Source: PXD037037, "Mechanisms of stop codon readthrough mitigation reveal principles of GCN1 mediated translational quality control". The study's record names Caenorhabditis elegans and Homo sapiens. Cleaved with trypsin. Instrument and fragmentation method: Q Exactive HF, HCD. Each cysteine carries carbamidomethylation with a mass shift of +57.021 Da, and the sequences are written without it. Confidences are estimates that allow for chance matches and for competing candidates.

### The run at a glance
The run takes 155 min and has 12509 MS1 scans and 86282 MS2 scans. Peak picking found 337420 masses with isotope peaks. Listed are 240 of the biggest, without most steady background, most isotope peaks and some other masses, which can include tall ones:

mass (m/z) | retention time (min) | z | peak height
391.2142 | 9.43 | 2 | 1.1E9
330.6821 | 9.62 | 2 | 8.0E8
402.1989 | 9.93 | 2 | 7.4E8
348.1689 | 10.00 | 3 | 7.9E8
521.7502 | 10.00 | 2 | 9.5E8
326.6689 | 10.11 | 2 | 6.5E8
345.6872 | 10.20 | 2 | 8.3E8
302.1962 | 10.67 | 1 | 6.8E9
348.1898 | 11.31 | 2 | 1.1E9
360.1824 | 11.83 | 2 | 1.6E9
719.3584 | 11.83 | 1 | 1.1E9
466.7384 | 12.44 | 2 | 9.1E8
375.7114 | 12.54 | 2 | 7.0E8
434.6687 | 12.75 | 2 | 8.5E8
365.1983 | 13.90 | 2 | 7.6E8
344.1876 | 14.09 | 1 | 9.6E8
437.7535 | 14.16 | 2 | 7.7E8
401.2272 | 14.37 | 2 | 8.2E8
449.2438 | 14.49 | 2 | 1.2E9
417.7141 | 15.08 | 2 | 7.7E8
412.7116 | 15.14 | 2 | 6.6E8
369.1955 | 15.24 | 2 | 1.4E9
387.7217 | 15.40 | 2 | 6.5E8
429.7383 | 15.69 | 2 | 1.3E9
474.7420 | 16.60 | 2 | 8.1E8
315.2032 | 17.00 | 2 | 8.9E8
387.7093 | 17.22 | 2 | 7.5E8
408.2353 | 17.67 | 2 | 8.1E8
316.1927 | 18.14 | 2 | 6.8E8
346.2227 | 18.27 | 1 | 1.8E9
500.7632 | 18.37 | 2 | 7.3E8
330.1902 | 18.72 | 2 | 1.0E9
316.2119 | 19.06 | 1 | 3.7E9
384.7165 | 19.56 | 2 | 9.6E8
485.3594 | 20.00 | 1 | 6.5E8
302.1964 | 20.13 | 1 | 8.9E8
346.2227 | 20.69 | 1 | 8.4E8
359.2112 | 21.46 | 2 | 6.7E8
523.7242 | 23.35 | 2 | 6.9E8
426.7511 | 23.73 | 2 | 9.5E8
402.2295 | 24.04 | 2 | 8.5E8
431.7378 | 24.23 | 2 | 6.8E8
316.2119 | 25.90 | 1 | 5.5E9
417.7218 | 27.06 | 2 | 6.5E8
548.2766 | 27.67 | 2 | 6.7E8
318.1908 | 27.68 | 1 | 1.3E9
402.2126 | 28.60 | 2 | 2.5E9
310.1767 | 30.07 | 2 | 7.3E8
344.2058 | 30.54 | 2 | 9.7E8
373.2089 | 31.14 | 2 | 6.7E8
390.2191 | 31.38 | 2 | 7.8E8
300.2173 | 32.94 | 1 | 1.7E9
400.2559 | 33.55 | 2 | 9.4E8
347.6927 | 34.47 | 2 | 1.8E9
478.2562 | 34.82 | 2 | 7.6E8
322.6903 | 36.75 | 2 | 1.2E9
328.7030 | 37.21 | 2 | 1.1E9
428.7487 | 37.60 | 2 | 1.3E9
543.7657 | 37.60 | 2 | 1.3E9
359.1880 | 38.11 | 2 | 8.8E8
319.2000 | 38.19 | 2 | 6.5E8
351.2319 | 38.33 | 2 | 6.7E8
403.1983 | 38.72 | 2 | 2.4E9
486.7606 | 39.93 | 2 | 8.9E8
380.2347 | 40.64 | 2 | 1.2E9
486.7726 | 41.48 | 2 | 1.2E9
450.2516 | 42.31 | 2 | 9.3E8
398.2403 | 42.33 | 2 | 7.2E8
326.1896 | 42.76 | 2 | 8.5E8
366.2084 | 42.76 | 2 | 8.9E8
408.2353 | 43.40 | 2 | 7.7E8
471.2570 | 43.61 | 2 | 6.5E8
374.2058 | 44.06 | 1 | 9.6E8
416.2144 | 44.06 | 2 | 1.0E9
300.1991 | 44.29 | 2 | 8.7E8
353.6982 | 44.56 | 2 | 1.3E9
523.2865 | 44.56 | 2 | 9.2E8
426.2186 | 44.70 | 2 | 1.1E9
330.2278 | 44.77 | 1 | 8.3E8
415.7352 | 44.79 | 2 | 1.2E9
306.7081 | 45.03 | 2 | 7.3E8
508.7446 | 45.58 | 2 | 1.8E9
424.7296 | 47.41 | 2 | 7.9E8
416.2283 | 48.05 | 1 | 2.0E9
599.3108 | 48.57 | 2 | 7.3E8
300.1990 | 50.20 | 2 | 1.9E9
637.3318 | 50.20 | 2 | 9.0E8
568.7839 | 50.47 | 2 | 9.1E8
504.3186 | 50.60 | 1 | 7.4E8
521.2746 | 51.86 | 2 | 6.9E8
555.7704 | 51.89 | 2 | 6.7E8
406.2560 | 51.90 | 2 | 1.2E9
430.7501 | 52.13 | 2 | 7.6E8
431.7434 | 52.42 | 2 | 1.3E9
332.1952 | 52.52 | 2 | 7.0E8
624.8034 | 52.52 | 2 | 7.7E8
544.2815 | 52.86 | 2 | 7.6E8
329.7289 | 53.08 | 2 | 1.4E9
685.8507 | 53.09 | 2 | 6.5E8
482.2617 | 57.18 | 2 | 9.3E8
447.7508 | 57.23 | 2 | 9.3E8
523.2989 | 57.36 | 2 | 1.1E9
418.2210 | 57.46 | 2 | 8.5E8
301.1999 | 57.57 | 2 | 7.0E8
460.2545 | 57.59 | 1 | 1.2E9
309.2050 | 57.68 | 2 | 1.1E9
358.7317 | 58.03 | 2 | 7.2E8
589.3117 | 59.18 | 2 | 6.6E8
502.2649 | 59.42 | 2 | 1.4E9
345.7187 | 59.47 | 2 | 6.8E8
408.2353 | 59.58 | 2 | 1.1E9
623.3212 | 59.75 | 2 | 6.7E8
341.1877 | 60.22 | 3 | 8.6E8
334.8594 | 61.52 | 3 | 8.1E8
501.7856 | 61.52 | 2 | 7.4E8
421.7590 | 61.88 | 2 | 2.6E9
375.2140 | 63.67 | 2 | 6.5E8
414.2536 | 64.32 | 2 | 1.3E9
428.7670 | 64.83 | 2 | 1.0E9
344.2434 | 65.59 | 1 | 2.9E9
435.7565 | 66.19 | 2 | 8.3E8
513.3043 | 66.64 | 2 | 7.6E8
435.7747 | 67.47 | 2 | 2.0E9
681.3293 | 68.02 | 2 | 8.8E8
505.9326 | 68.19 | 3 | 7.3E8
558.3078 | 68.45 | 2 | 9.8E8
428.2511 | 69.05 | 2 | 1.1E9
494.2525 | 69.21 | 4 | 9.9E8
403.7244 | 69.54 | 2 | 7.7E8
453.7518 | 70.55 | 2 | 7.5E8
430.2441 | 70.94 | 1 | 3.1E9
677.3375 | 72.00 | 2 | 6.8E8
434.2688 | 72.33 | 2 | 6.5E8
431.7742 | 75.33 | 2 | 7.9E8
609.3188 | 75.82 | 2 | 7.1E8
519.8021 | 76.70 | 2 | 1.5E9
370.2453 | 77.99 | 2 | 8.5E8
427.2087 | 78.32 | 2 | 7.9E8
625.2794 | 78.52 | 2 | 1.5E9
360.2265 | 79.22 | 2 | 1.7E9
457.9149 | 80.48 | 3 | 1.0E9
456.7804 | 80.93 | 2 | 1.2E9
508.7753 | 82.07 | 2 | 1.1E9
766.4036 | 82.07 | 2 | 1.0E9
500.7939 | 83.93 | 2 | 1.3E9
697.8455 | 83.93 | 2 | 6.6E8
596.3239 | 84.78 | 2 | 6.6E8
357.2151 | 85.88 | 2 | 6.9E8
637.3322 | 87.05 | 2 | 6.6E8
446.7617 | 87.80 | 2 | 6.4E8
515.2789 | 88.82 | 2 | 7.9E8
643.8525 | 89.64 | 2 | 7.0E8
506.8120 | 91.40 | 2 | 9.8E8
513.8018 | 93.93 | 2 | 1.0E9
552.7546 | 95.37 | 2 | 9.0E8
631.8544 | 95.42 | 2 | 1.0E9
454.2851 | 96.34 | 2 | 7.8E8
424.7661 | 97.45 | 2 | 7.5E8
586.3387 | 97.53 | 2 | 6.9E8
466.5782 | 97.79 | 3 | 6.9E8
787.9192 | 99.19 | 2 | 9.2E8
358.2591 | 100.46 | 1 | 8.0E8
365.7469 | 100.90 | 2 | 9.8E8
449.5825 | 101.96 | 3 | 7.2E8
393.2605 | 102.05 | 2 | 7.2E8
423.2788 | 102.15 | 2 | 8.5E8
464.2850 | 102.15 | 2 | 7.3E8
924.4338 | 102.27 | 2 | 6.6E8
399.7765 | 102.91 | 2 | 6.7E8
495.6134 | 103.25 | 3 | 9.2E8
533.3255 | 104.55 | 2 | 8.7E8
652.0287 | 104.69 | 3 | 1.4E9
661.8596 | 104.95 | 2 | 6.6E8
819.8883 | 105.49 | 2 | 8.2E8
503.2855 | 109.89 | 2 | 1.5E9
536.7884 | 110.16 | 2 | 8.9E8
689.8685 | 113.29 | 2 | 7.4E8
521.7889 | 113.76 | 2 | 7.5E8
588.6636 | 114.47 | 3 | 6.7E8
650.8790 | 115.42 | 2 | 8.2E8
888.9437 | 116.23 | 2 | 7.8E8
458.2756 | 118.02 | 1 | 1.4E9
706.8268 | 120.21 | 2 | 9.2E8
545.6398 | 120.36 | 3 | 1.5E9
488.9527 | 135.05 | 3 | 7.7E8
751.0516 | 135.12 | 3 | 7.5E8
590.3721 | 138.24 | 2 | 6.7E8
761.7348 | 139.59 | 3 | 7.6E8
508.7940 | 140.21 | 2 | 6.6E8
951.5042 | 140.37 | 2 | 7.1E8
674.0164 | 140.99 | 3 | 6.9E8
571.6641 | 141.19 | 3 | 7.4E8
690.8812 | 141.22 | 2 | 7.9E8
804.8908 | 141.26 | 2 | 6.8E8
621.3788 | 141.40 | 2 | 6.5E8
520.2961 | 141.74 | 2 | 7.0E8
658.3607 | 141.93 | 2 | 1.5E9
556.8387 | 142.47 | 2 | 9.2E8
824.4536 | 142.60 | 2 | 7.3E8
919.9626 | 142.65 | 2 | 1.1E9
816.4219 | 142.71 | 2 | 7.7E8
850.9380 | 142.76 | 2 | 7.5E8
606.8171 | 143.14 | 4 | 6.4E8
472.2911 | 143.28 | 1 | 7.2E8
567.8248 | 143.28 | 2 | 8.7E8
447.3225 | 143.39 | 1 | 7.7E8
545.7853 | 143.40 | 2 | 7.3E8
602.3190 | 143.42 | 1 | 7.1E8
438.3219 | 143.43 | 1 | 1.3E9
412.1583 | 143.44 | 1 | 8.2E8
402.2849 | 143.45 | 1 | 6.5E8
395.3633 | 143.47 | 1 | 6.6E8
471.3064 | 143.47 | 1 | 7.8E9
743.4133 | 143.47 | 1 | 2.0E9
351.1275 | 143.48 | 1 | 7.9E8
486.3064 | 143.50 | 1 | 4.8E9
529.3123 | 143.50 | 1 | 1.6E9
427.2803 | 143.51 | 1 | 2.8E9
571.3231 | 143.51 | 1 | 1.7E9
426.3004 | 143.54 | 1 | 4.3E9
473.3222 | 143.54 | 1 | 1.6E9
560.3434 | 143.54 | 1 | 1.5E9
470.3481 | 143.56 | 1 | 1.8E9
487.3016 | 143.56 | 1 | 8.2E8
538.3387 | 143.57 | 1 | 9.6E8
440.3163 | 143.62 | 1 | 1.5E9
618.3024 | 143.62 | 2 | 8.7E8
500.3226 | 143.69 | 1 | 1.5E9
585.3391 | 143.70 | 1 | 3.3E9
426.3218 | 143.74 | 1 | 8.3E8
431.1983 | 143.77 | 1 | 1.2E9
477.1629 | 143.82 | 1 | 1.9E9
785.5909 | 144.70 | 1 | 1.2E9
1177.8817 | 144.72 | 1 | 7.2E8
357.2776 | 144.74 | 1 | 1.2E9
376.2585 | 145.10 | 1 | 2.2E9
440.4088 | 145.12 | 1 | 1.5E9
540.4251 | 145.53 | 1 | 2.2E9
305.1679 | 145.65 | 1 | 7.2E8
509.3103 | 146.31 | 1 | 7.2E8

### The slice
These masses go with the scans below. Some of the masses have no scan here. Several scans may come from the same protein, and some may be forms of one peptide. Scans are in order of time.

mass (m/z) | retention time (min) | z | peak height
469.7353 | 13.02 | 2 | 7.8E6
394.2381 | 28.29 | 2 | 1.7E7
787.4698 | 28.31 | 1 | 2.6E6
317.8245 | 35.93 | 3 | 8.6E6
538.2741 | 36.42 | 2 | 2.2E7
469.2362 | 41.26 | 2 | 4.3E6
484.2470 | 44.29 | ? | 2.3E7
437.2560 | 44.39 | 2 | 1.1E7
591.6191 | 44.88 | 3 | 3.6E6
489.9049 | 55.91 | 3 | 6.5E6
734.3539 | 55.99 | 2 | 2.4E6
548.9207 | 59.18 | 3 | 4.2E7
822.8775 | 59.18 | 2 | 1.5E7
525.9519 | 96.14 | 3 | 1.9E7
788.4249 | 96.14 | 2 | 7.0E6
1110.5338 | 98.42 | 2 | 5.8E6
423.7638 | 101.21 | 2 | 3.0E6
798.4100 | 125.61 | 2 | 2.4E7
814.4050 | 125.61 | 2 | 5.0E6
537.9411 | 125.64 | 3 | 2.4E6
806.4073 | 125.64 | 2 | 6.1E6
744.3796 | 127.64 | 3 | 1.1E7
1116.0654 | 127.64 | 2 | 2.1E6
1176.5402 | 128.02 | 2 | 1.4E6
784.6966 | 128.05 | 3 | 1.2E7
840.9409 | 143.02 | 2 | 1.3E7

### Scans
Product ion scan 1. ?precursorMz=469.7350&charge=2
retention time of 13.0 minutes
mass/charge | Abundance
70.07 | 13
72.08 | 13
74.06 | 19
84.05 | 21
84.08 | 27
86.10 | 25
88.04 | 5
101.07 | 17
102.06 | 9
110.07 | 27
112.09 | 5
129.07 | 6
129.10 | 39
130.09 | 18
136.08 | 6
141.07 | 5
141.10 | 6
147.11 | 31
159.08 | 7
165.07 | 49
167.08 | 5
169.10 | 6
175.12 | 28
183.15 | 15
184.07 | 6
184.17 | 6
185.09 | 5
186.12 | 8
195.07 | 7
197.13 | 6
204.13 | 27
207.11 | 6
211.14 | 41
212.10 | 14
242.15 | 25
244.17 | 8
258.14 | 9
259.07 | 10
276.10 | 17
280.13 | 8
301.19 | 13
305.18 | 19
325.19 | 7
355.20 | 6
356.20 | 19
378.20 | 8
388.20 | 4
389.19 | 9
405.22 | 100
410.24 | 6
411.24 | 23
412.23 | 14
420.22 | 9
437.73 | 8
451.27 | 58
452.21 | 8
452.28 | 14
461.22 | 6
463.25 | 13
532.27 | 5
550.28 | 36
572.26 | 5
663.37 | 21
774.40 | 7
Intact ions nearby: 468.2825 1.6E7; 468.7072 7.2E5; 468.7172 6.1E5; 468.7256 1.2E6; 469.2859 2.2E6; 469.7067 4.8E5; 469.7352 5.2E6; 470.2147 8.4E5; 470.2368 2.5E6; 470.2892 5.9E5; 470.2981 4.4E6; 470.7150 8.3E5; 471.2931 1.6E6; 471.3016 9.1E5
Assignments:
- y1, 147.11
- y2, 204.13
- y3, 305.18
- y5, 463.25
- y6, 550.28
- y7, 663.37
- b2, 276.10
- b3, 389.19
- y1-H2O, 129.10
- y1-NH3, 130.09
- y2-H2O, 186.12
- y6-H2O, 532.27
- y8-NH3, 774.40
- b2-CH4SO, 212.10
- b2-NH3, 259.07
- b3-CH4SO, 325.19
- prec-CH4SO^2, 437.73
- prec-NH3^2, 461.22
- int(LSG), 258.14
- imm(T), 74.06
- imm(Q-NH3), 84.05
- imm(K-NH3), 84.08
- imm(L/I), 86.10
- imm(Q), 101.07
Matches:
1. M[Oxidation]QLSGTTGK - near certain, 99%

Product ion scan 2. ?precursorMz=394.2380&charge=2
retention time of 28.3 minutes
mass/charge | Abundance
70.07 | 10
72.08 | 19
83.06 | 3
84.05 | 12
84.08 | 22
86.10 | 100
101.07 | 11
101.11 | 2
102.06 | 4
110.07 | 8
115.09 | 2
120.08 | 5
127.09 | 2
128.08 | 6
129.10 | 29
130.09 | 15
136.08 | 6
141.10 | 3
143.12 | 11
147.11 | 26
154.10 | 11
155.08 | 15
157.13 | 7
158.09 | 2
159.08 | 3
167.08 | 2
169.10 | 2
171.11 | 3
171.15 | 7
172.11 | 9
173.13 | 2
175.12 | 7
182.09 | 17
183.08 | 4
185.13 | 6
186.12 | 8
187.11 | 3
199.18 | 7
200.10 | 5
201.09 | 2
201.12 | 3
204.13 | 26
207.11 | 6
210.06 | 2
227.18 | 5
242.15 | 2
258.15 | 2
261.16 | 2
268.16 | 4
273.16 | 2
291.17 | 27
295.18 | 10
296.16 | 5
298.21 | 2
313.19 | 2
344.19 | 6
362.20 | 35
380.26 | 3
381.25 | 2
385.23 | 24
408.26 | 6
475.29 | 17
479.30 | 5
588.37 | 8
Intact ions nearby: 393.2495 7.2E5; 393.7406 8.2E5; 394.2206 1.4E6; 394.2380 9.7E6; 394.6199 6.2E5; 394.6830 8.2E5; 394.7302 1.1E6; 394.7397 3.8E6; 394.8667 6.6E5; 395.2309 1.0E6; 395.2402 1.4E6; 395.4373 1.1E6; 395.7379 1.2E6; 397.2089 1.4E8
Assignments:
- y1, 147.11
- y2, 204.13
- y3, 291.17
- y4, 362.20
- y5, 475.29
- y6, 588.37
- b2, 200.10
- b3, 313.19
- y1-H2O, 129.10
- y1-NH3, 130.09
- y2-H2O, 186.12
- y2-NH3, 187.11
- y3-H2O, 273.16
- y4-H2O, 344.19
- b2-H2O, 182.09
- b2-NH3, 183.08
- b3-H2O, 295.18
- b3-NH3, 296.16
- b4-H2O, 408.26
- b5-H2O, 479.30
- a1, 101.07
- a2, 172.11
- prec-H2O^2, 385.23
- int(AL-CO), 157.13
- int(AS), 159.08
- int(AL), 185.13
- int(LL-CO), 199.18
- int(LL), 227.18
- int(ALL), 298.21
- imm(Q-NH3), 84.05
- imm(K-NH3), 84.08
- imm(L/I), 86.10
- imm(K), 101.11
Matches:
1. QALLASGK - near certain, 99%

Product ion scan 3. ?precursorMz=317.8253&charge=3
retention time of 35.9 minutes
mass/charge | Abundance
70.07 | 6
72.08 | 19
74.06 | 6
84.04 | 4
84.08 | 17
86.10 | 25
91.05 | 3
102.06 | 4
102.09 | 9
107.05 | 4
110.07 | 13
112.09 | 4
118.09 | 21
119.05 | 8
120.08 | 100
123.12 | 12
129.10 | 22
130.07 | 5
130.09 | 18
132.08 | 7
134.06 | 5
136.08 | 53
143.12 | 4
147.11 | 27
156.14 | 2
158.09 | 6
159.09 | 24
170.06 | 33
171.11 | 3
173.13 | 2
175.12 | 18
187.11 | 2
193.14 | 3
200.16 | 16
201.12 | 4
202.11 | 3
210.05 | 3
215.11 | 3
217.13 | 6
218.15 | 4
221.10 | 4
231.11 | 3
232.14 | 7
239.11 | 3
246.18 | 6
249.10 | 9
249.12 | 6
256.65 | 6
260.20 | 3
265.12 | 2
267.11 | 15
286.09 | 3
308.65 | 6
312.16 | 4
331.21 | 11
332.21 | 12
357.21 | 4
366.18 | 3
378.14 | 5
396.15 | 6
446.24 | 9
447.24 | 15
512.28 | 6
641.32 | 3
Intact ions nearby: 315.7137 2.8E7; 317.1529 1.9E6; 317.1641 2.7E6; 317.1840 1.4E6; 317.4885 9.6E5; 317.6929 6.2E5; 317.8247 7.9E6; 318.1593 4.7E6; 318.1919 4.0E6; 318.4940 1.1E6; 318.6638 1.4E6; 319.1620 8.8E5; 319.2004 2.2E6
Assignments:
- y1, 147.11
- y1^2, 74.06
- y2, 260.20
- y4, 512.28
- y4^2, 256.65
- y5, 641.32
- y1-H2O, 129.10
- y1-NH3, 130.09
- y5-H2O^2, 312.16
- int(DHL), 366.18
- imm(E-H2O), 84.04
- imm(K-NH3), 84.08
- imm(L/I), 86.10
- imm(E), 102.06
- imm(H), 110.07
- imm(F), 120.08
- imm(Y), 136.08
Matches:
1. YFEDHLK - long shot, 35%
2. other - likely, 65%

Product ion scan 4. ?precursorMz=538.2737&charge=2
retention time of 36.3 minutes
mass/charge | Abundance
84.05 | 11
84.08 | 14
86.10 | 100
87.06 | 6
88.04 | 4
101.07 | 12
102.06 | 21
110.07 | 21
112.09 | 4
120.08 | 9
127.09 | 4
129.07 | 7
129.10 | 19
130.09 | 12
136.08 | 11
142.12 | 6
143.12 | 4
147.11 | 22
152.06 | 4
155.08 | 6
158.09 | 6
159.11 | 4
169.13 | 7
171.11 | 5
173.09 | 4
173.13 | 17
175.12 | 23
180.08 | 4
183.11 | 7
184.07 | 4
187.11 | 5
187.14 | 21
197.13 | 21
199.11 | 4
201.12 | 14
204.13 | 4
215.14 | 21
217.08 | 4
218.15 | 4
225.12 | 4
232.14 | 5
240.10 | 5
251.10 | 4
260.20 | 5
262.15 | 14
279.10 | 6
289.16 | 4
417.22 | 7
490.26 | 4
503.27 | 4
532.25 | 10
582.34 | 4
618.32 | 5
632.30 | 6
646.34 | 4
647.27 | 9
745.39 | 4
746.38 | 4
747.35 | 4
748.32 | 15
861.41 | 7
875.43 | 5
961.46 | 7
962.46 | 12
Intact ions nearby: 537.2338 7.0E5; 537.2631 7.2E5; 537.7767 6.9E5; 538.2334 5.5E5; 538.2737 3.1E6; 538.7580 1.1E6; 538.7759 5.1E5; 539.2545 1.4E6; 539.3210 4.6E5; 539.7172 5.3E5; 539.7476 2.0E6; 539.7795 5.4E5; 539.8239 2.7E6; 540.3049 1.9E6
Assignments:
- y1, 175.12
- y2, 262.15
- y4, 490.26
- y5, 618.32
- y6, 746.38
- y7, 875.43
- y8, 962.46
- b2, 201.12
- y1-NH3, 158.09
- b2-H2O, 183.11
- a2, 173.13
- imm(E-H2O), 84.05
- imm(L/I), 86.10
- imm(D), 88.04
- imm(Q), 101.07
- imm(E), 102.06
- imm(R-NH3), 112.09
Matches:
1. LSEQQLDSR - near certain, 99%

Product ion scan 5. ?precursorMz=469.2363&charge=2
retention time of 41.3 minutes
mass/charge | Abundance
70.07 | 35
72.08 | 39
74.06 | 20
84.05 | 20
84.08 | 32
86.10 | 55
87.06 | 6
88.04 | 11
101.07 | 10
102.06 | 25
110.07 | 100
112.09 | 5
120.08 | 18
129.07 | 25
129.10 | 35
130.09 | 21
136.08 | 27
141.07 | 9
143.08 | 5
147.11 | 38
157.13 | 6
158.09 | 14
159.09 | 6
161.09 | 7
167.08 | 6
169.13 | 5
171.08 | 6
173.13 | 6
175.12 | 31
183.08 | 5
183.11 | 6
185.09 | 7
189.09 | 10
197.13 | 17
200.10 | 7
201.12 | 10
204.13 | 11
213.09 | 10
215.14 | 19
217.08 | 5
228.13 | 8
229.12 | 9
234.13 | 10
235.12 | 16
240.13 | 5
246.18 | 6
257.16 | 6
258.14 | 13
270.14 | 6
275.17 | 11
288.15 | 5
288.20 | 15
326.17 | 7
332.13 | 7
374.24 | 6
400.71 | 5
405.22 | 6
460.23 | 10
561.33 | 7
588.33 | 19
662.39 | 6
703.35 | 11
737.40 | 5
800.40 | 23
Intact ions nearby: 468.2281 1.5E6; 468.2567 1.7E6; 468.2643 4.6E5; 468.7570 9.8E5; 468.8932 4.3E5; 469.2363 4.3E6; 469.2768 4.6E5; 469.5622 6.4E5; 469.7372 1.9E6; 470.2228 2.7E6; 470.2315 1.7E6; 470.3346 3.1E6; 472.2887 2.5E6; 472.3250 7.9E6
Assignments:
- y1, 175.12
- y4, 588.33
- y5, 703.35
- y6, 800.40
- y6^2, 400.71
- b2, 235.12
- y1-NH3, 158.09
- b3-H2O, 332.13
- prec-H2O^2, 460.23
- int(PDL), 326.17
- imm(P), 70.07
- imm(L/I), 86.10
- imm(N), 87.06
- imm(D), 88.04
- imm(H), 110.07
- imm(R-NH3), 112.09
- imm(W), 159.09
Matches:
1. HPDLWNR - toss-up, 60%
2. other - toss-up, 40%

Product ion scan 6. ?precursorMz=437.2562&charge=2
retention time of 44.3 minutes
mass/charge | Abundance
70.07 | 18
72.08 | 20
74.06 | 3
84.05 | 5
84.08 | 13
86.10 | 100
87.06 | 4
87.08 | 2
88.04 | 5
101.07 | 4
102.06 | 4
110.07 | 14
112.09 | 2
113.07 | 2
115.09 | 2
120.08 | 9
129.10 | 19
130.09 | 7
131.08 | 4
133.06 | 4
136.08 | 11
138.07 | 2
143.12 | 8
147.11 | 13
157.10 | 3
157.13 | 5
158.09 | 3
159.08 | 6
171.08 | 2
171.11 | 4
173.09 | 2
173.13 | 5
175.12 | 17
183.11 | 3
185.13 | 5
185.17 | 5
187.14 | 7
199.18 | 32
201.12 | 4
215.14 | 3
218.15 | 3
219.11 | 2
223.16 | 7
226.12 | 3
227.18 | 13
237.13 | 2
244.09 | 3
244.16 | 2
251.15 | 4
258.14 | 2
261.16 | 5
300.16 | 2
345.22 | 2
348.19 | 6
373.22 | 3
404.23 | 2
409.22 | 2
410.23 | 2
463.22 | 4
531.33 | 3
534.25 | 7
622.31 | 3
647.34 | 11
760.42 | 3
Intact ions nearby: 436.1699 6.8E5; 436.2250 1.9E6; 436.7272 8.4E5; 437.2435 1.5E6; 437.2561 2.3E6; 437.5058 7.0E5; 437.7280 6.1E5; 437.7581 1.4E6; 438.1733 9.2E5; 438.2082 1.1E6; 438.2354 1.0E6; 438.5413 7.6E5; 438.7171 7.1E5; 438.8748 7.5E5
Assignments:
- y1, 147.11
- y2, 261.16
- y3, 348.19
- y4, 463.22
- y5, 534.25
- y6, 647.34
- y7, 760.42
- b2, 227.18
- y1-H2O, 129.10
- y1-NH3, 130.09
- a2, 199.18
- int(LA-CO), 157.13
- int(LA), 185.13
- int(LAD), 300.16
- imm(K-NH3), 84.08
- imm(L/I), 86.10
- imm(N), 87.06
- imm(D), 88.04
Matches:
1. ILLADSNK - near certain, 99%

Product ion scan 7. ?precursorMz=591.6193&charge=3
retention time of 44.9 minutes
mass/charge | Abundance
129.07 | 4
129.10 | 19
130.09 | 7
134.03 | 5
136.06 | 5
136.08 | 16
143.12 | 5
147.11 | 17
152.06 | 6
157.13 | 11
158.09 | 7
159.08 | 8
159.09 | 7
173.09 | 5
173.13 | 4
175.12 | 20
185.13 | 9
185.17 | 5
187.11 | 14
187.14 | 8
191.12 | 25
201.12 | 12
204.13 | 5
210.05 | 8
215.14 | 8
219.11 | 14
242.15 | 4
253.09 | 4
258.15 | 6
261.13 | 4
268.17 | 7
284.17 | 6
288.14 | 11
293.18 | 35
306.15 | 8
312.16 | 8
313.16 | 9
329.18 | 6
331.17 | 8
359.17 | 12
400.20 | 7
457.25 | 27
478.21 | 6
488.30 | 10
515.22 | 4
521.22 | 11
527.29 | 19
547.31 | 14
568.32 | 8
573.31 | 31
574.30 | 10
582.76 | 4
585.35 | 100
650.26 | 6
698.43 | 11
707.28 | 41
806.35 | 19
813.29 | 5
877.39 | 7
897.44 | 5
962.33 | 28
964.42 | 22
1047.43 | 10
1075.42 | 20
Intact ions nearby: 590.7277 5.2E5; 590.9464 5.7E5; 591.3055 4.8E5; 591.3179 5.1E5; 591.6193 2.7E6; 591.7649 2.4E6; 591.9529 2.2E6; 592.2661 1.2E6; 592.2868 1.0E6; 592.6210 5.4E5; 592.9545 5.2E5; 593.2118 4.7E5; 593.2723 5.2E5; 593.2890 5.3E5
Assignments:
- y1, 147.11
- y4, 488.30
- y5, 585.35
- y5^2, 293.18
- y6, 698.43
- b3, 400.20
- b4, 515.22
- b8, 962.33
- b9, 1075.42
- y1-H2O, 129.10
- y1-NH3, 130.09
- y5-NH3, 568.32
- a9, 1047.43
- int(IPG), 268.17
- imm(Y), 136.08
Matches:
1. VYHDCDDGIIPGQRK - near certain, 99%

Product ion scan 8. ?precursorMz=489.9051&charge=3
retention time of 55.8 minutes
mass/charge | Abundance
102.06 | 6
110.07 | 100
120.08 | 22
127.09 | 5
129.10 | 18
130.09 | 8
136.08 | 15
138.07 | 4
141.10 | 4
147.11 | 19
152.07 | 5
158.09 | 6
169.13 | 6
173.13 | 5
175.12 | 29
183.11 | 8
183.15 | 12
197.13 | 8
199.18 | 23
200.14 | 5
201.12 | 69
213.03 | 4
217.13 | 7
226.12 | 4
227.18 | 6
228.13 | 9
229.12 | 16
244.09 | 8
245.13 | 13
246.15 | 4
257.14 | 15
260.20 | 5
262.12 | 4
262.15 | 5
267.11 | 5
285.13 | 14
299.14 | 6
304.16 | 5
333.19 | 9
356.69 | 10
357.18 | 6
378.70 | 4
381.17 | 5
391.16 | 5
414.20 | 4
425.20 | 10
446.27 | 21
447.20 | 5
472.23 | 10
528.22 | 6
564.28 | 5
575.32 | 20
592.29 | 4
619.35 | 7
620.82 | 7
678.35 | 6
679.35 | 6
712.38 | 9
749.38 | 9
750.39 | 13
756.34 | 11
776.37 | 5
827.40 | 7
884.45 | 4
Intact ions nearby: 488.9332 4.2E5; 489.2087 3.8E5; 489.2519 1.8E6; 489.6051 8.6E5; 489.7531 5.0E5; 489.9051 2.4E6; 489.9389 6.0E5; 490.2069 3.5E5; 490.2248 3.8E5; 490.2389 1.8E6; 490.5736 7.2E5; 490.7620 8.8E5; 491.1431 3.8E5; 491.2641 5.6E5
Assignments:
- y1, 175.12
- y2, 246.15
- y3, 333.19
- y4, 446.27
- y5, 575.32
- y6, 712.38
- y6^2, 356.69
- y7, 827.40
- y7^2, 414.20
- y9^3, 357.18
- y10^2, 592.29
- b2, 285.13
- b4, 528.22
- b6, 756.34
- b7^2, 447.20
- y1-NH3, 158.09
- b3-H2O, 381.17
- a2, 257.14
- int(LS-CO), 173.13
- int(LS-H2O), 183.11
- int(LS), 201.12
- int(LD), 229.12
- int(NE), 244.09
- int(FN), 262.12
- int(HE), 267.11
- int(FNE), 391.16
- imm(E), 102.06
- imm(H), 110.07
- imm(F), 120.08
Matches:
1. HFNELDHELSAR - near certain, 99%

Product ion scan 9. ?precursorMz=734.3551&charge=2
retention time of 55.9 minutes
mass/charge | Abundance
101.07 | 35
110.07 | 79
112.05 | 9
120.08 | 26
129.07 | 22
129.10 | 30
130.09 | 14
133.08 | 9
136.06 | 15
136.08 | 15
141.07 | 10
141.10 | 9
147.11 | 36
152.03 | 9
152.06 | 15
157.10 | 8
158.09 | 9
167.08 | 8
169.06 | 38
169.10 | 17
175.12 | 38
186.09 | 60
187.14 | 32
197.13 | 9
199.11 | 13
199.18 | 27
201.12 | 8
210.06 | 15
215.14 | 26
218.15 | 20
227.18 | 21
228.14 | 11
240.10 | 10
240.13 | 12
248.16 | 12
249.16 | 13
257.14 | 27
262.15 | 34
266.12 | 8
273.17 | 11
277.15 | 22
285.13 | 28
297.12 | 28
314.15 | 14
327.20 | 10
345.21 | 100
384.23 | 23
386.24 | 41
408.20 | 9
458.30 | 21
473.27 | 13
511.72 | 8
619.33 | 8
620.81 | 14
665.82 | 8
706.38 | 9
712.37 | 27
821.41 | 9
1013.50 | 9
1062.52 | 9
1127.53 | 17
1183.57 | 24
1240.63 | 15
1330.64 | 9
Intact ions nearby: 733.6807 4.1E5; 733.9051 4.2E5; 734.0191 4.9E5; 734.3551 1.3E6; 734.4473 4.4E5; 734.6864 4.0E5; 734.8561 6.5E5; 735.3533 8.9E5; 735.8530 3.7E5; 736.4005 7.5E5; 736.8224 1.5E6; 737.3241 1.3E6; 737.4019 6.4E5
Same neutral mass as scan 8, in a different charge state and at about the same time. The peaks in common include scan 8's b2, y1 and y6.
Assignments:
- y1, 175.12
- y6, 712.37
- y10, 1183.57
- y11, 1330.64
- y11^2, 665.82
- b2, 285.13
- b8^2, 511.72
- y1-NH3, 158.09
- a2, 257.14
- imm(H), 110.07
- imm(F), 120.08
Matches:
1. HFNELDHELSAR - very likely, 90%

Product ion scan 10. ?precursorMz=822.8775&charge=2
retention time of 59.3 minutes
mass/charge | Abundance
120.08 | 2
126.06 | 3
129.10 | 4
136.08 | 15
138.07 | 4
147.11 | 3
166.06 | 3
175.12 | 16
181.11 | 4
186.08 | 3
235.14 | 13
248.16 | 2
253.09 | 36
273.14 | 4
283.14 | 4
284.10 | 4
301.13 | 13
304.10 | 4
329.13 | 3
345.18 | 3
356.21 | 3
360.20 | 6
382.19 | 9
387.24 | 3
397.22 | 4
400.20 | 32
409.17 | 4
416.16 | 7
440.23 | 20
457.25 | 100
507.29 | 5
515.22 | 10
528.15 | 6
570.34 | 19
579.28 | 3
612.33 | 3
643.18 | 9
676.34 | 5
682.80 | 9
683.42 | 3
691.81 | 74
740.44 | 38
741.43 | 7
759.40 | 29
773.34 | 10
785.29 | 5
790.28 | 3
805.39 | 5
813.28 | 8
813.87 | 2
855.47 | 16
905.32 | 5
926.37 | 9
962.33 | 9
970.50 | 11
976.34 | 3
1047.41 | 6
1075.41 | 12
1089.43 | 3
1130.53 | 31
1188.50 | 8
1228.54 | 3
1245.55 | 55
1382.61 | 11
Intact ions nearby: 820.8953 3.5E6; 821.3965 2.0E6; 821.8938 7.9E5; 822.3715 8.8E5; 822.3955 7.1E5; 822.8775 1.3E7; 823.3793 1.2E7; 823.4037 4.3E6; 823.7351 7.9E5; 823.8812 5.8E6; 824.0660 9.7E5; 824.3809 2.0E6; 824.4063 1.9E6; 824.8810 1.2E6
Relative to scan 7, this peptide measures about 128.10 Da lighter. Recurring here: that scan's b3, b8 and b9. Moved by the same mass: scan 7's y4 to 360.20 (y3 here), y5 to 457.25 (y4 here), y6 to 570.34 (y5 here).
Assignments:
- y1, 175.12
- y3, 360.20
- y4, 457.25
- y5, 570.34
- y6, 683.42
- y7, 740.44
- y8, 855.47
- y9, 970.50
- y10, 1130.53
- y11, 1245.55
- y12, 1382.61
- y12^2, 691.81
- y13^2, 773.34
- b3, 400.20
- b6, 790.28
- b7, 905.32
- b8, 962.33
- b9, 1075.41
- b10, 1188.50
- y4-NH3, 440.23
- y12-H2O^2, 682.80
- b3-H2O, 382.19
- a2, 235.14
- prec-H2O^2, 813.87
- int(HD), 253.09
- int(YH-CO), 273.14
- int(PGQ), 283.14
- int(YH), 301.13
- int(YHD), 416.16
- int(HDCD), 528.15
- imm(Y), 136.08
Matches:
1. VYHDCDDGIIPGQR - near certain, 99%

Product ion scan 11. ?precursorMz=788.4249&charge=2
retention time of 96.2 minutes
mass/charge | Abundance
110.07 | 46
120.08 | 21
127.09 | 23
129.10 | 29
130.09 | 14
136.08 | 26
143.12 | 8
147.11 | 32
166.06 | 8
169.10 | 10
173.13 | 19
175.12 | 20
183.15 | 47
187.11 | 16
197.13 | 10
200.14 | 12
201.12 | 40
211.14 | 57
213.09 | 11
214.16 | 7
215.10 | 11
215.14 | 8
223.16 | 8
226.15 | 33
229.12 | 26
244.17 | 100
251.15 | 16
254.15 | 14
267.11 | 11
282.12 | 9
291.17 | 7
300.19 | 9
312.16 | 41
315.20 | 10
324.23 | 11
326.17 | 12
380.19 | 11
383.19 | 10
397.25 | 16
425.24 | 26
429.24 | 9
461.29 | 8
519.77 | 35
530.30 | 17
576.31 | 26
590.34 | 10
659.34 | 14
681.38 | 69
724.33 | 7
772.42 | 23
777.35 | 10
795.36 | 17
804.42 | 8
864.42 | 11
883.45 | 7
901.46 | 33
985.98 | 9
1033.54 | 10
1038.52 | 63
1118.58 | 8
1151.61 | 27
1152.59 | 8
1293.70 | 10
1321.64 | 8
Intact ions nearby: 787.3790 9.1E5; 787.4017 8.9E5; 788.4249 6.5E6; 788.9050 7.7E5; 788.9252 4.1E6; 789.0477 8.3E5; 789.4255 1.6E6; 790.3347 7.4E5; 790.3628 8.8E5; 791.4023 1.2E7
Assignments:
- y1, 147.11
- y2, 244.17
- y3, 315.20
- y6, 530.30
- y7, 659.34
- y8, 772.42
- y9, 901.46
- y10, 1038.52
- y10^2, 519.77
- y11, 1151.61
- y11^2, 576.31
- y13^2, 681.38
- b2, 215.10
- b3, 312.16
- b4, 425.24
- b7, 804.42
- y1-H2O, 129.10
- y1-NH3, 130.09
- y2-H2O, 226.15
- y9-H2O, 883.45
- a2, 187.11
- a4, 397.25
- int(AP), 169.10
- int(PI-CO), 183.15
- int(PI), 211.14
- int(DP), 213.09
- int(IH-CO), 223.16
- int(IH), 251.15
- int(HE), 267.11
- int(PII), 324.23
- int(DPI), 326.17
- int(IHE), 380.19
- int(PIIH), 461.29
- int(PIIHE), 590.34
- imm(H), 110.07
Matches:
1. VDPIIHELEGGTAPK - near certain, 99%

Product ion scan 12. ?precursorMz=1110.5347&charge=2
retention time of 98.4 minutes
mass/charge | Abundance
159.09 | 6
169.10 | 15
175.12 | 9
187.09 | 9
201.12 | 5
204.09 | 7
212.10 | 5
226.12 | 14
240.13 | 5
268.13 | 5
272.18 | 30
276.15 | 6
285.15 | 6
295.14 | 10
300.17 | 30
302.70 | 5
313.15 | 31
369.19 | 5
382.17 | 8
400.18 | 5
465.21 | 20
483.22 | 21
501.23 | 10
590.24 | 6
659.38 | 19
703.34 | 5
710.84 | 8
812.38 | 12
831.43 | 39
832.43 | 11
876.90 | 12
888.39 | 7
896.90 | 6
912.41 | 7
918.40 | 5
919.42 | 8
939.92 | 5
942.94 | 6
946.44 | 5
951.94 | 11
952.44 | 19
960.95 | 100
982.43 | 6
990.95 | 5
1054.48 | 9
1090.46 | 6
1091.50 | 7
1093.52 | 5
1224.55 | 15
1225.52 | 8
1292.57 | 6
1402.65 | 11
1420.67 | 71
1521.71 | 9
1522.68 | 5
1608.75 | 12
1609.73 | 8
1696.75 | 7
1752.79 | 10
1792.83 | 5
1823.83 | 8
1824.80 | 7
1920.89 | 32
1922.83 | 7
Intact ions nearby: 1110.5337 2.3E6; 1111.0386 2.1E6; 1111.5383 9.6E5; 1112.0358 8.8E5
Assignments:
- y2, 276.15
- y5, 659.38
- y7, 831.43
- y8, 946.44
- y10, 1224.55
- y12, 1420.67
- y12^2, 710.84
- y13, 1521.71
- y14, 1608.75
- y16, 1752.79
- y16^2, 876.90
- y17, 1823.83
- y17^2, 912.41
- y18, 1920.89
- y18^2, 960.95
- b2, 300.17
- y9-H2O, 1091.50
- y12-H2O, 1402.65
- y18-H2O^2, 951.94
- y18-NH3^2, 952.44
- b11-H2O, 1093.52
- a2, 272.18
- int(PA), 169.10
- int(PAG), 226.12
- int(PAGS), 313.15
- int(PAGSS), 400.18
- int(PAGSST), 501.23
- int(PVDYD), 590.24
- imm(W), 159.09
Matches:
1. LWPAGSSTPVDYDGDRNLEK - near certain, 99%

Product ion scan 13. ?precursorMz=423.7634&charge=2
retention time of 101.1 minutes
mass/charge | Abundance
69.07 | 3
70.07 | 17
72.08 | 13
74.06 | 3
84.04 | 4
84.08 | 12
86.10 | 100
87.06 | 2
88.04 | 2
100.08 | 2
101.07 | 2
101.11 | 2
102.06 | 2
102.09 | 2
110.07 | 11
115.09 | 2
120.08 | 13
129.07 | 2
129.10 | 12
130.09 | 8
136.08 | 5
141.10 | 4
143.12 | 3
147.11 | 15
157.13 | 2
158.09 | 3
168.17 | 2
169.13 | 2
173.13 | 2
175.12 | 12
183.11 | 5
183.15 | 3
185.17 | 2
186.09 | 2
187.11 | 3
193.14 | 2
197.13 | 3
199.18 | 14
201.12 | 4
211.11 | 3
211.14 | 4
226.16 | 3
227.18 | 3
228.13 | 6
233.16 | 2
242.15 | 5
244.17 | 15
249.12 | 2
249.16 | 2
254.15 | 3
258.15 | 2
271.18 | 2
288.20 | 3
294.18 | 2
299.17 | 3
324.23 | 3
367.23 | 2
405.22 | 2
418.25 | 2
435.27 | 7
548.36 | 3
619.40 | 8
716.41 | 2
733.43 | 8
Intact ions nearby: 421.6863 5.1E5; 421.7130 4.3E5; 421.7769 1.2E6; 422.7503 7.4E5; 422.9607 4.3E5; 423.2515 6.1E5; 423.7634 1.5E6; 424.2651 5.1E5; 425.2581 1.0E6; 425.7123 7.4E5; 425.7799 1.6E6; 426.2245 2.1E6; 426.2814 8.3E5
Assignments:
- y1, 175.12
- y2, 288.20
- y3, 435.27
- y4, 548.36
- y5, 619.40
- y6, 733.43
- b2, 228.13
- b3, 299.17
- y1-NH3, 158.09
- y3-NH3, 418.25
- y6-NH3, 716.41
- b2-NH3, 211.11
- a3, 271.18
- int(NA), 186.09
- imm(L/I), 86.10
- imm(N), 87.06
- imm(F), 120.08
Matches:
1. INALFLR - near certain, 99%

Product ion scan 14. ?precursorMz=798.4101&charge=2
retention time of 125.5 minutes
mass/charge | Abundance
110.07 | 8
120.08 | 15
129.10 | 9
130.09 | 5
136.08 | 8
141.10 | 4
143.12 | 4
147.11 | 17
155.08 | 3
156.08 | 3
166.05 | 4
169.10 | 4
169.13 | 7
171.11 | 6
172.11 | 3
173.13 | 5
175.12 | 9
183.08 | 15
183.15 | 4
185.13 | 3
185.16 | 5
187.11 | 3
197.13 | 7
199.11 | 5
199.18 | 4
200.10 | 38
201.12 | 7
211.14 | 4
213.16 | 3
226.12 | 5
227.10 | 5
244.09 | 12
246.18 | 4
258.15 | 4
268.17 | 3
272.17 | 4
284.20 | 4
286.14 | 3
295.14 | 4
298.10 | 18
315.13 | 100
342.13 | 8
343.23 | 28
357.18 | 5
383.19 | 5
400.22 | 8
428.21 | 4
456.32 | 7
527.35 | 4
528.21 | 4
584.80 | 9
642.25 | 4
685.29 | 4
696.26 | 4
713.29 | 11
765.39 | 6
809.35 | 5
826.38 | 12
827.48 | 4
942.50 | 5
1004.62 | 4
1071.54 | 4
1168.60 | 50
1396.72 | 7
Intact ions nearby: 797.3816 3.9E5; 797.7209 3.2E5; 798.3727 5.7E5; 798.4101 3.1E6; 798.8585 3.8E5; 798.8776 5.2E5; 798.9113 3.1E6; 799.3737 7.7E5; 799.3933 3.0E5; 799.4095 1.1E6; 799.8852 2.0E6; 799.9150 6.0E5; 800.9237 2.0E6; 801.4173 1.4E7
Assignments:
- y1, 147.11
- y2, 246.18
- y3, 343.23
- y4, 456.32
- y5, 527.35
- y7, 827.48
- y8, 942.50
- y10, 1168.60
- y10^2, 584.80
- y12, 1396.72
- b2, 200.10
- b3, 315.13
- b4, 428.21
- y1-H2O, 129.10
- y1-NH3, 130.09
- b2-NH3, 183.08
- b3-NH3, 298.10
- a2, 172.11
- a4, 400.22
- int(PV-CO), 169.13
- int(LP-CO), 183.15
- int(AL), 185.13
- int(PV), 197.13
- int(PE-CO), 199.11
- int(LP), 211.14
- int(PE), 227.10
- int(QD), 244.09
- int(PED), 342.13
- int(QDL), 357.18
- int(PEDW), 528.21
- int(PEDWN), 642.25
- int(PEDWNA), 713.29
Matches:
1. AQDLPEDWNALPVK - near certain, 99%

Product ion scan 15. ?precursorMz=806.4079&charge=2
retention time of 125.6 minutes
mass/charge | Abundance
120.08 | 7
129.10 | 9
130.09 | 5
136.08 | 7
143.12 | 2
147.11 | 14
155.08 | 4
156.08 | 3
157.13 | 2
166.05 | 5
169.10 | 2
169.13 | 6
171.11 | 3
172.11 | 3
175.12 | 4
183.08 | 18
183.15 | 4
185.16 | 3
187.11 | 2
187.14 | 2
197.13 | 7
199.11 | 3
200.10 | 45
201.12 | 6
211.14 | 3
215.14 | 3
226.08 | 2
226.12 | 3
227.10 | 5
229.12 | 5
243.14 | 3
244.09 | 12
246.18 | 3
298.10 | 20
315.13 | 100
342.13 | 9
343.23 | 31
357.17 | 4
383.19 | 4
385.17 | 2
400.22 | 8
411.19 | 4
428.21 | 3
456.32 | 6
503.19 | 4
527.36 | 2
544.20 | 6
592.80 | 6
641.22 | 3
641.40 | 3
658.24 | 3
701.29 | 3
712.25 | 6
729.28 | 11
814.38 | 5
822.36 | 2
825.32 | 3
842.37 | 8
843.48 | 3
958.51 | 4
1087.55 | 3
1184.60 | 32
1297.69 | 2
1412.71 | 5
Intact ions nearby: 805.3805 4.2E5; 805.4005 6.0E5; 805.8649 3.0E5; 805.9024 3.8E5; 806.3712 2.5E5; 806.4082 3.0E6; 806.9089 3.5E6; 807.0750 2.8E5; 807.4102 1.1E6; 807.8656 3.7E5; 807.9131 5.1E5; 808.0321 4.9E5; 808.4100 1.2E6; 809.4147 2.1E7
Against scan 14, the neutral mass is about 16.00 Da heavier. The peaks in common include that scan's b2, b3, b4, y1, y2, y3, y4 and y5. Moved by the same mass, divided by the ion's charge: scan 14's y7 to 843.48, y10 to 1184.60, y10^2 to 592.80, y12 to 1412.71.
Assignments:
- y1, 147.11
- y2, 246.18
- y3, 343.23
- y4, 456.32
- y5, 527.36
- y6, 641.40
- y7, 843.48
- y9, 1087.55
- y10, 1184.60
- y10^2, 592.80
- y11, 1297.69
- y12, 1412.71
- b2, 200.10
- b3, 315.13
- b4, 428.21
- y1-H2O, 129.10
- y1-NH3, 130.09
- b2-NH3, 183.08
- b3-NH3, 298.10
- b4-NH3, 411.19
- a2, 172.11
- a4, 400.22
- int(PV-CO), 169.13
- int(LP-CO), 183.15
- int(PV), 197.13
- int(PE-CO), 199.11
- int(DL-CO), 201.12
- int(LP), 211.14
- int(PE), 227.10
- int(DL), 229.12
- int(QD), 244.09
- int(PED), 342.13
- int(QDL), 357.17
- int(DW[Oxidation]NA), 503.19
- int(PEDW[Oxidation]N), 658.24
- int(PEDW[Oxidation]NA), 729.28
Matches:
1. AQDLPEDW[Oxidation]NALPVK - very likely, 90%

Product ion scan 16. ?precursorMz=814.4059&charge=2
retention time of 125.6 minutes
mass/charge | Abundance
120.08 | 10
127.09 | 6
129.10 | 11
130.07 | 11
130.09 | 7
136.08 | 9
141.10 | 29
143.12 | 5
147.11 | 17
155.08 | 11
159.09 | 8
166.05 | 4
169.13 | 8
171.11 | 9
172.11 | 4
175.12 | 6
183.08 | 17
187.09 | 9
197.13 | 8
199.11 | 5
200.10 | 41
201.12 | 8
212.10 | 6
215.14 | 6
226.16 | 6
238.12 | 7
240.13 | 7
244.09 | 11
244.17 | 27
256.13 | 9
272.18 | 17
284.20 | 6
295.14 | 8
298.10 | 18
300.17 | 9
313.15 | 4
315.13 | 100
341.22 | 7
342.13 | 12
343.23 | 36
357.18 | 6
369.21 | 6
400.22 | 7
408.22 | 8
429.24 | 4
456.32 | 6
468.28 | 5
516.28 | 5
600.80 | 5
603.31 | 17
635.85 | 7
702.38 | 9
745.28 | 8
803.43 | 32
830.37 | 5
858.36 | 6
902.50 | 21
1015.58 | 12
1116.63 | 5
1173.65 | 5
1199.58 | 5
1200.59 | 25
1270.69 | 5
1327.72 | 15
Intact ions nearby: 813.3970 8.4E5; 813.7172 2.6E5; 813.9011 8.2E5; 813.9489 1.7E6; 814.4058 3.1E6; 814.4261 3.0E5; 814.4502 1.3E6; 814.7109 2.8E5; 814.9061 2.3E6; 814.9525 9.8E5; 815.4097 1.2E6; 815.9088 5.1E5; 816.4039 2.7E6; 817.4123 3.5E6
Assignments:
- y1, 147.11
- y3, 343.23
- y4, 456.32
- y10, 1200.59
- y10^2, 600.80
- b2, 200.10
- b3, 315.13
- y1-H2O, 129.10
- y1-NH3, 130.09
- b2-NH3, 183.08
- b3-NH3, 298.10
- a2, 172.11
- int(PED), 342.13
- int(QDL), 357.18
- int(PEDW[Dioxidation]NA), 745.28
- imm(W), 159.09
Matches:
1. AQDLPEDW[Dioxidation]NALPVK - long shot, 35%
2. other - likely, 65%

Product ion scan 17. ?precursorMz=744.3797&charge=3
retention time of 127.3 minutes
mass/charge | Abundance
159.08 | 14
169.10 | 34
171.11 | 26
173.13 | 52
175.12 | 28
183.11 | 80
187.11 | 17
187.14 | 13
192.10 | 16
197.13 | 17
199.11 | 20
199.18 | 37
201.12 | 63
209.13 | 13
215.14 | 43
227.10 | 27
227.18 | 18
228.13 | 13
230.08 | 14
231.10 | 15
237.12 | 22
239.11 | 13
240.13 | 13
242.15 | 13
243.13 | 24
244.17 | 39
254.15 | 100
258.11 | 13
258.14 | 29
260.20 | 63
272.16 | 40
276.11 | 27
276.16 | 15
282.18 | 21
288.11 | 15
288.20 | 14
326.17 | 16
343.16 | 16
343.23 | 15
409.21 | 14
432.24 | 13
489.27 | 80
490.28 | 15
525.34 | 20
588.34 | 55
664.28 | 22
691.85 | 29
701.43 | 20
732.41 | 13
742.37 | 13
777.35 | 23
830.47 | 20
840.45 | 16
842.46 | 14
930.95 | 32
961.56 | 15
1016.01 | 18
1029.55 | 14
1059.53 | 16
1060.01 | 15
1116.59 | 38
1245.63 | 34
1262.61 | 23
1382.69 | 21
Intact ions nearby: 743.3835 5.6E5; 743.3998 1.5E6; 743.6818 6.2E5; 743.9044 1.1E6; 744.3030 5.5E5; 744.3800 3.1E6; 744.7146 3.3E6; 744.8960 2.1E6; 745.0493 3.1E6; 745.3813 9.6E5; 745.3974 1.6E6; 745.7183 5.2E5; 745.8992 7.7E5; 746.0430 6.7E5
Assignments:
- y2, 260.20
- y4, 432.24
- y5, 489.27
- y6, 588.34
- y8, 830.47
- y10, 1029.55
- y11, 1116.59
- y12, 1245.63
- y13, 1382.69
- y13^2, 691.85
- y14^2, 742.37
- y17^2, 930.95
- y19^2, 1016.01
- y20^2, 1059.53
- b2, 201.12
- b3, 272.16
- b2-H2O, 183.11
- b3-H2O, 254.15
- a2, 173.13
- a3, 244.17
- int(SA), 159.08
- int(AV), 171.11
- int(EI-CO), 215.14
- int(GGD), 230.08
- int(TE), 231.10
- int(TH), 239.11
- int(SAV-H2O), 240.13
- int(EI), 243.13
- int(QE), 258.11
- int(SAV), 258.14
- int(GGDL), 343.16
Matches:
1. LSAVTEFTHESAQEIVGGDLK - near certain, 99%

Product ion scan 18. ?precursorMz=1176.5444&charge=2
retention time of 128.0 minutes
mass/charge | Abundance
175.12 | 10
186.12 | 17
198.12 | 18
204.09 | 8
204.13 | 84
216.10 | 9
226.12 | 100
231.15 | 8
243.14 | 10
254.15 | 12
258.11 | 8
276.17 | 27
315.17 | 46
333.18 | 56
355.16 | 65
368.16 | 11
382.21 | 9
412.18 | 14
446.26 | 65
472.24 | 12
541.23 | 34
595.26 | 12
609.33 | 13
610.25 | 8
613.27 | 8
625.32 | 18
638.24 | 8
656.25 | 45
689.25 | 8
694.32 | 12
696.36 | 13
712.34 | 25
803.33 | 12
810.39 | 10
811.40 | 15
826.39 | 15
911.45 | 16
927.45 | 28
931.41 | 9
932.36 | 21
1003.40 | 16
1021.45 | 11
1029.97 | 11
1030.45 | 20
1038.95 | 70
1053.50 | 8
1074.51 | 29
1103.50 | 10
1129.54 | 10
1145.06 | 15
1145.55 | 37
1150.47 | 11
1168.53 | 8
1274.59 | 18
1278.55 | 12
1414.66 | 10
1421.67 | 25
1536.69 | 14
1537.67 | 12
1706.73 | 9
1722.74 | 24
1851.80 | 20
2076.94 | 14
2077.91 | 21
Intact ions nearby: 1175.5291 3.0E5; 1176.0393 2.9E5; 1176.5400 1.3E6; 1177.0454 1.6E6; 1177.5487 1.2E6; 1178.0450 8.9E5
Assignments: no assignments
Matches: no reliable match

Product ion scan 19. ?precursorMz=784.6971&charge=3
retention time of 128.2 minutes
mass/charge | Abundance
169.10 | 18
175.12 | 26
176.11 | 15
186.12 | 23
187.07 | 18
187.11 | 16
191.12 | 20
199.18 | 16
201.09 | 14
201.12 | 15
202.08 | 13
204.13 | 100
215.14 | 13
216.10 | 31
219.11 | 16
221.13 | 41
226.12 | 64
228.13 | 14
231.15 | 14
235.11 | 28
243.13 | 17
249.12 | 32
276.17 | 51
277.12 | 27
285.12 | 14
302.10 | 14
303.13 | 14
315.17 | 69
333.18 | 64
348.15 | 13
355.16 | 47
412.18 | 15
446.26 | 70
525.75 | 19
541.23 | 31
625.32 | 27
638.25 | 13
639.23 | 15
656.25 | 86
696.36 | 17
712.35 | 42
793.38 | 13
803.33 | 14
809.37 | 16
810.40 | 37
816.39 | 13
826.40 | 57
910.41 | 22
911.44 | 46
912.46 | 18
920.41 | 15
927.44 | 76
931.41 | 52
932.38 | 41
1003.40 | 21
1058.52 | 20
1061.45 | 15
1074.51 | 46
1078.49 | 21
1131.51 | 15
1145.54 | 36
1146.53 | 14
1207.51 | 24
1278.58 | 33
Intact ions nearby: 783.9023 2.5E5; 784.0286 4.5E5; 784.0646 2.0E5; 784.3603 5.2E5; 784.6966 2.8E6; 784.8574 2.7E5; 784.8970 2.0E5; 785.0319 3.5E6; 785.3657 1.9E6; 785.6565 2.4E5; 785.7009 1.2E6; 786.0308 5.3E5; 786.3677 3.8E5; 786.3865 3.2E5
Assignments: no assignments
Matches: unassigned

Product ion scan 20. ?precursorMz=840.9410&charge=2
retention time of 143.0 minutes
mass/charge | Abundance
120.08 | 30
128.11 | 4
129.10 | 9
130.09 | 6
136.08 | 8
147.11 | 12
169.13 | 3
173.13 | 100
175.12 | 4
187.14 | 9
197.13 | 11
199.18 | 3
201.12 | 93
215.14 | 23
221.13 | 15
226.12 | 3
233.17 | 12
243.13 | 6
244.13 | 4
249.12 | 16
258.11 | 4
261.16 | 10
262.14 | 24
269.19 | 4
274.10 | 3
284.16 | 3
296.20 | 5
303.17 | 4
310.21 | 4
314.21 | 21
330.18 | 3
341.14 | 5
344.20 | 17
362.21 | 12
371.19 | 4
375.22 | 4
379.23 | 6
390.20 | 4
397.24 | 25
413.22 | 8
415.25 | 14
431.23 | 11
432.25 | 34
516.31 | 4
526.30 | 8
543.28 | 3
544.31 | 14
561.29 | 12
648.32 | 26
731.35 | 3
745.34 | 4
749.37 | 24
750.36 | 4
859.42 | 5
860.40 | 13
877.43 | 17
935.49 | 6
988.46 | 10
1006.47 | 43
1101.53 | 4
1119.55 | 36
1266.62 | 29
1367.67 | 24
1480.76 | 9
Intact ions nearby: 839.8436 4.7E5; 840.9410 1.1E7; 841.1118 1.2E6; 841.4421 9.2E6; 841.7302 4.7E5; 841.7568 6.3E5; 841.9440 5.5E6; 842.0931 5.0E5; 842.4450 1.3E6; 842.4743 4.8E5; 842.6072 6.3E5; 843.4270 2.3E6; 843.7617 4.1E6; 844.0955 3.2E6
Assignments:
- y1, 147.11
- y2, 262.14
- y3, 375.22
- y4, 432.25
- y5, 561.29
- y6, 648.32
- y7, 749.37
- y8, 877.43
- y9, 1006.47
- y10, 1119.55
- y11, 1266.62
- y12, 1367.67
- y13, 1480.76
- b2, 201.12
- b3, 314.21
- b4, 415.25
- y1-H2O, 129.10
- y1-NH3, 130.09
- y2-H2O, 244.13
- y5-H2O, 543.28
- y7-H2O, 731.35
- y8-H2O, 859.42
- y8-NH3, 860.40
- y9-H2O, 988.46
- y10-H2O, 1101.53
- b3-H2O, 296.20
- b4-H2O, 397.24
- b5-H2O, 544.31
- a2, 173.13
- int(LT-CO), 187.14
- int(LT-H2O), 197.13
- int(LT), 215.14
- int(TF-CO), 221.13
- int(FL-CO), 233.17
- int(LE), 243.13
- int(TF), 249.12
- int(EQ), 258.11
- int(FL), 261.16
- int(SEG), 274.10
- int(LTF-H2O), 344.20
- int(LTF), 362.21
- int(LEQ), 371.19
- int(FLE), 390.20
- imm(F), 120.08
Matches:
1. SILTFLEQTSEGIDK - near certain, 99%

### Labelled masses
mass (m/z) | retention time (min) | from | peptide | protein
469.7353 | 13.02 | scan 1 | M[Oxidation]QLSGTTGK | misc-1
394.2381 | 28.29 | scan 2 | QALLASGK | misc-1
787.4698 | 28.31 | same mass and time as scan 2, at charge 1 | QALLASGK | misc-1
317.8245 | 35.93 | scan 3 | YFEDHLK (only a guess) | xpo-2, if the peptide is right
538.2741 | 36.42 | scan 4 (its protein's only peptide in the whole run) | LSEQQLDSR | snx-27 (rests on one peptide)
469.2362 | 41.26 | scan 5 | HPDLWNR (uncertain) | Thioredoxin domain-containing protein (Q9N4L6), if the peptide is right
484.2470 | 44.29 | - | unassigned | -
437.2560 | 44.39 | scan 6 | ILLADSNK | xpo-2
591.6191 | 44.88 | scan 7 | VYHDCDDGIIPGQRK | ttr-51
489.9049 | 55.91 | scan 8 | HFNELDHELSAR | atg9
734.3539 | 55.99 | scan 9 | HFNELDHELSAR | atg9
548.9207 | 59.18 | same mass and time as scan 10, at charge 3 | VYHDCDDGIIPGQR | ttr-51
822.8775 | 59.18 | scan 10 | VYHDCDDGIIPGQR | ttr-51
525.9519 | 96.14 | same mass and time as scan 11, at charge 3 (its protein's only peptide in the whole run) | VDPIIHELEGGTAPK | spp-5 (rests on one peptide)
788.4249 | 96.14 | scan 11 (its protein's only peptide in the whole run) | VDPIIHELEGGTAPK | spp-5 (rests on one peptide)
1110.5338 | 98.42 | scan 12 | LWPAGSSTPVDYDGDRNLEK | pdi-1
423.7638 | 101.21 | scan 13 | INALFLR | atg9
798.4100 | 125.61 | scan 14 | AQDLPEDWNALPVK | pdi-1
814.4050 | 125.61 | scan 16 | AQDLPEDW[Dioxidation]NALPVK (only a guess) | pdi-1, if the peptide is right
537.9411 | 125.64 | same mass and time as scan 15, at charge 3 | AQDLPEDW[Oxidation]NALPVK | pdi-1
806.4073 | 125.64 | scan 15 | AQDLPEDW[Oxidation]NALPVK | pdi-1
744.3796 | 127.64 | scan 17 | LSAVTEFTHESAQEIVGGDLK | pdi-1
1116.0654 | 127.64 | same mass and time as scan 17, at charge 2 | LSAVTEFTHESAQEIVGGDLK | pdi-1
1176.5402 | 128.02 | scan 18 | unassigned | -
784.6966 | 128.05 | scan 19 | unassigned | -
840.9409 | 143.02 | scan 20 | SILTFLEQTSEGIDK | Thioredoxin domain-containing protein (Q9N4L6)

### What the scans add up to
- Scans 1 and 2: 2 peptides of Mitochondrial 2-oxoglutarate/malate carrier protein (misc-1, P90992). These scans cover residues 37-45 and 193-200 of its 306 residues.
- Scans 7 and 10: 2 peptides of Transthyretin-like family protein (ttr-51, O62289). These scans cover residues 85-99 of its 138 residues.
- Scans 8, 9 and 13: 2 peptides of Autophagy-related protein 9 (atg9, Q3T903). These scans cover residues 431-442 and 812-818 of its 947 residues.
- Scans 12, 14, 15 and 17: 3 peptides of Protein disulfide-isomerase 1 (pdi-1, Q17967). These scans cover residues 234-254, 353-366 and 441-460 of its 485 residues. Scan 16 may belong here too.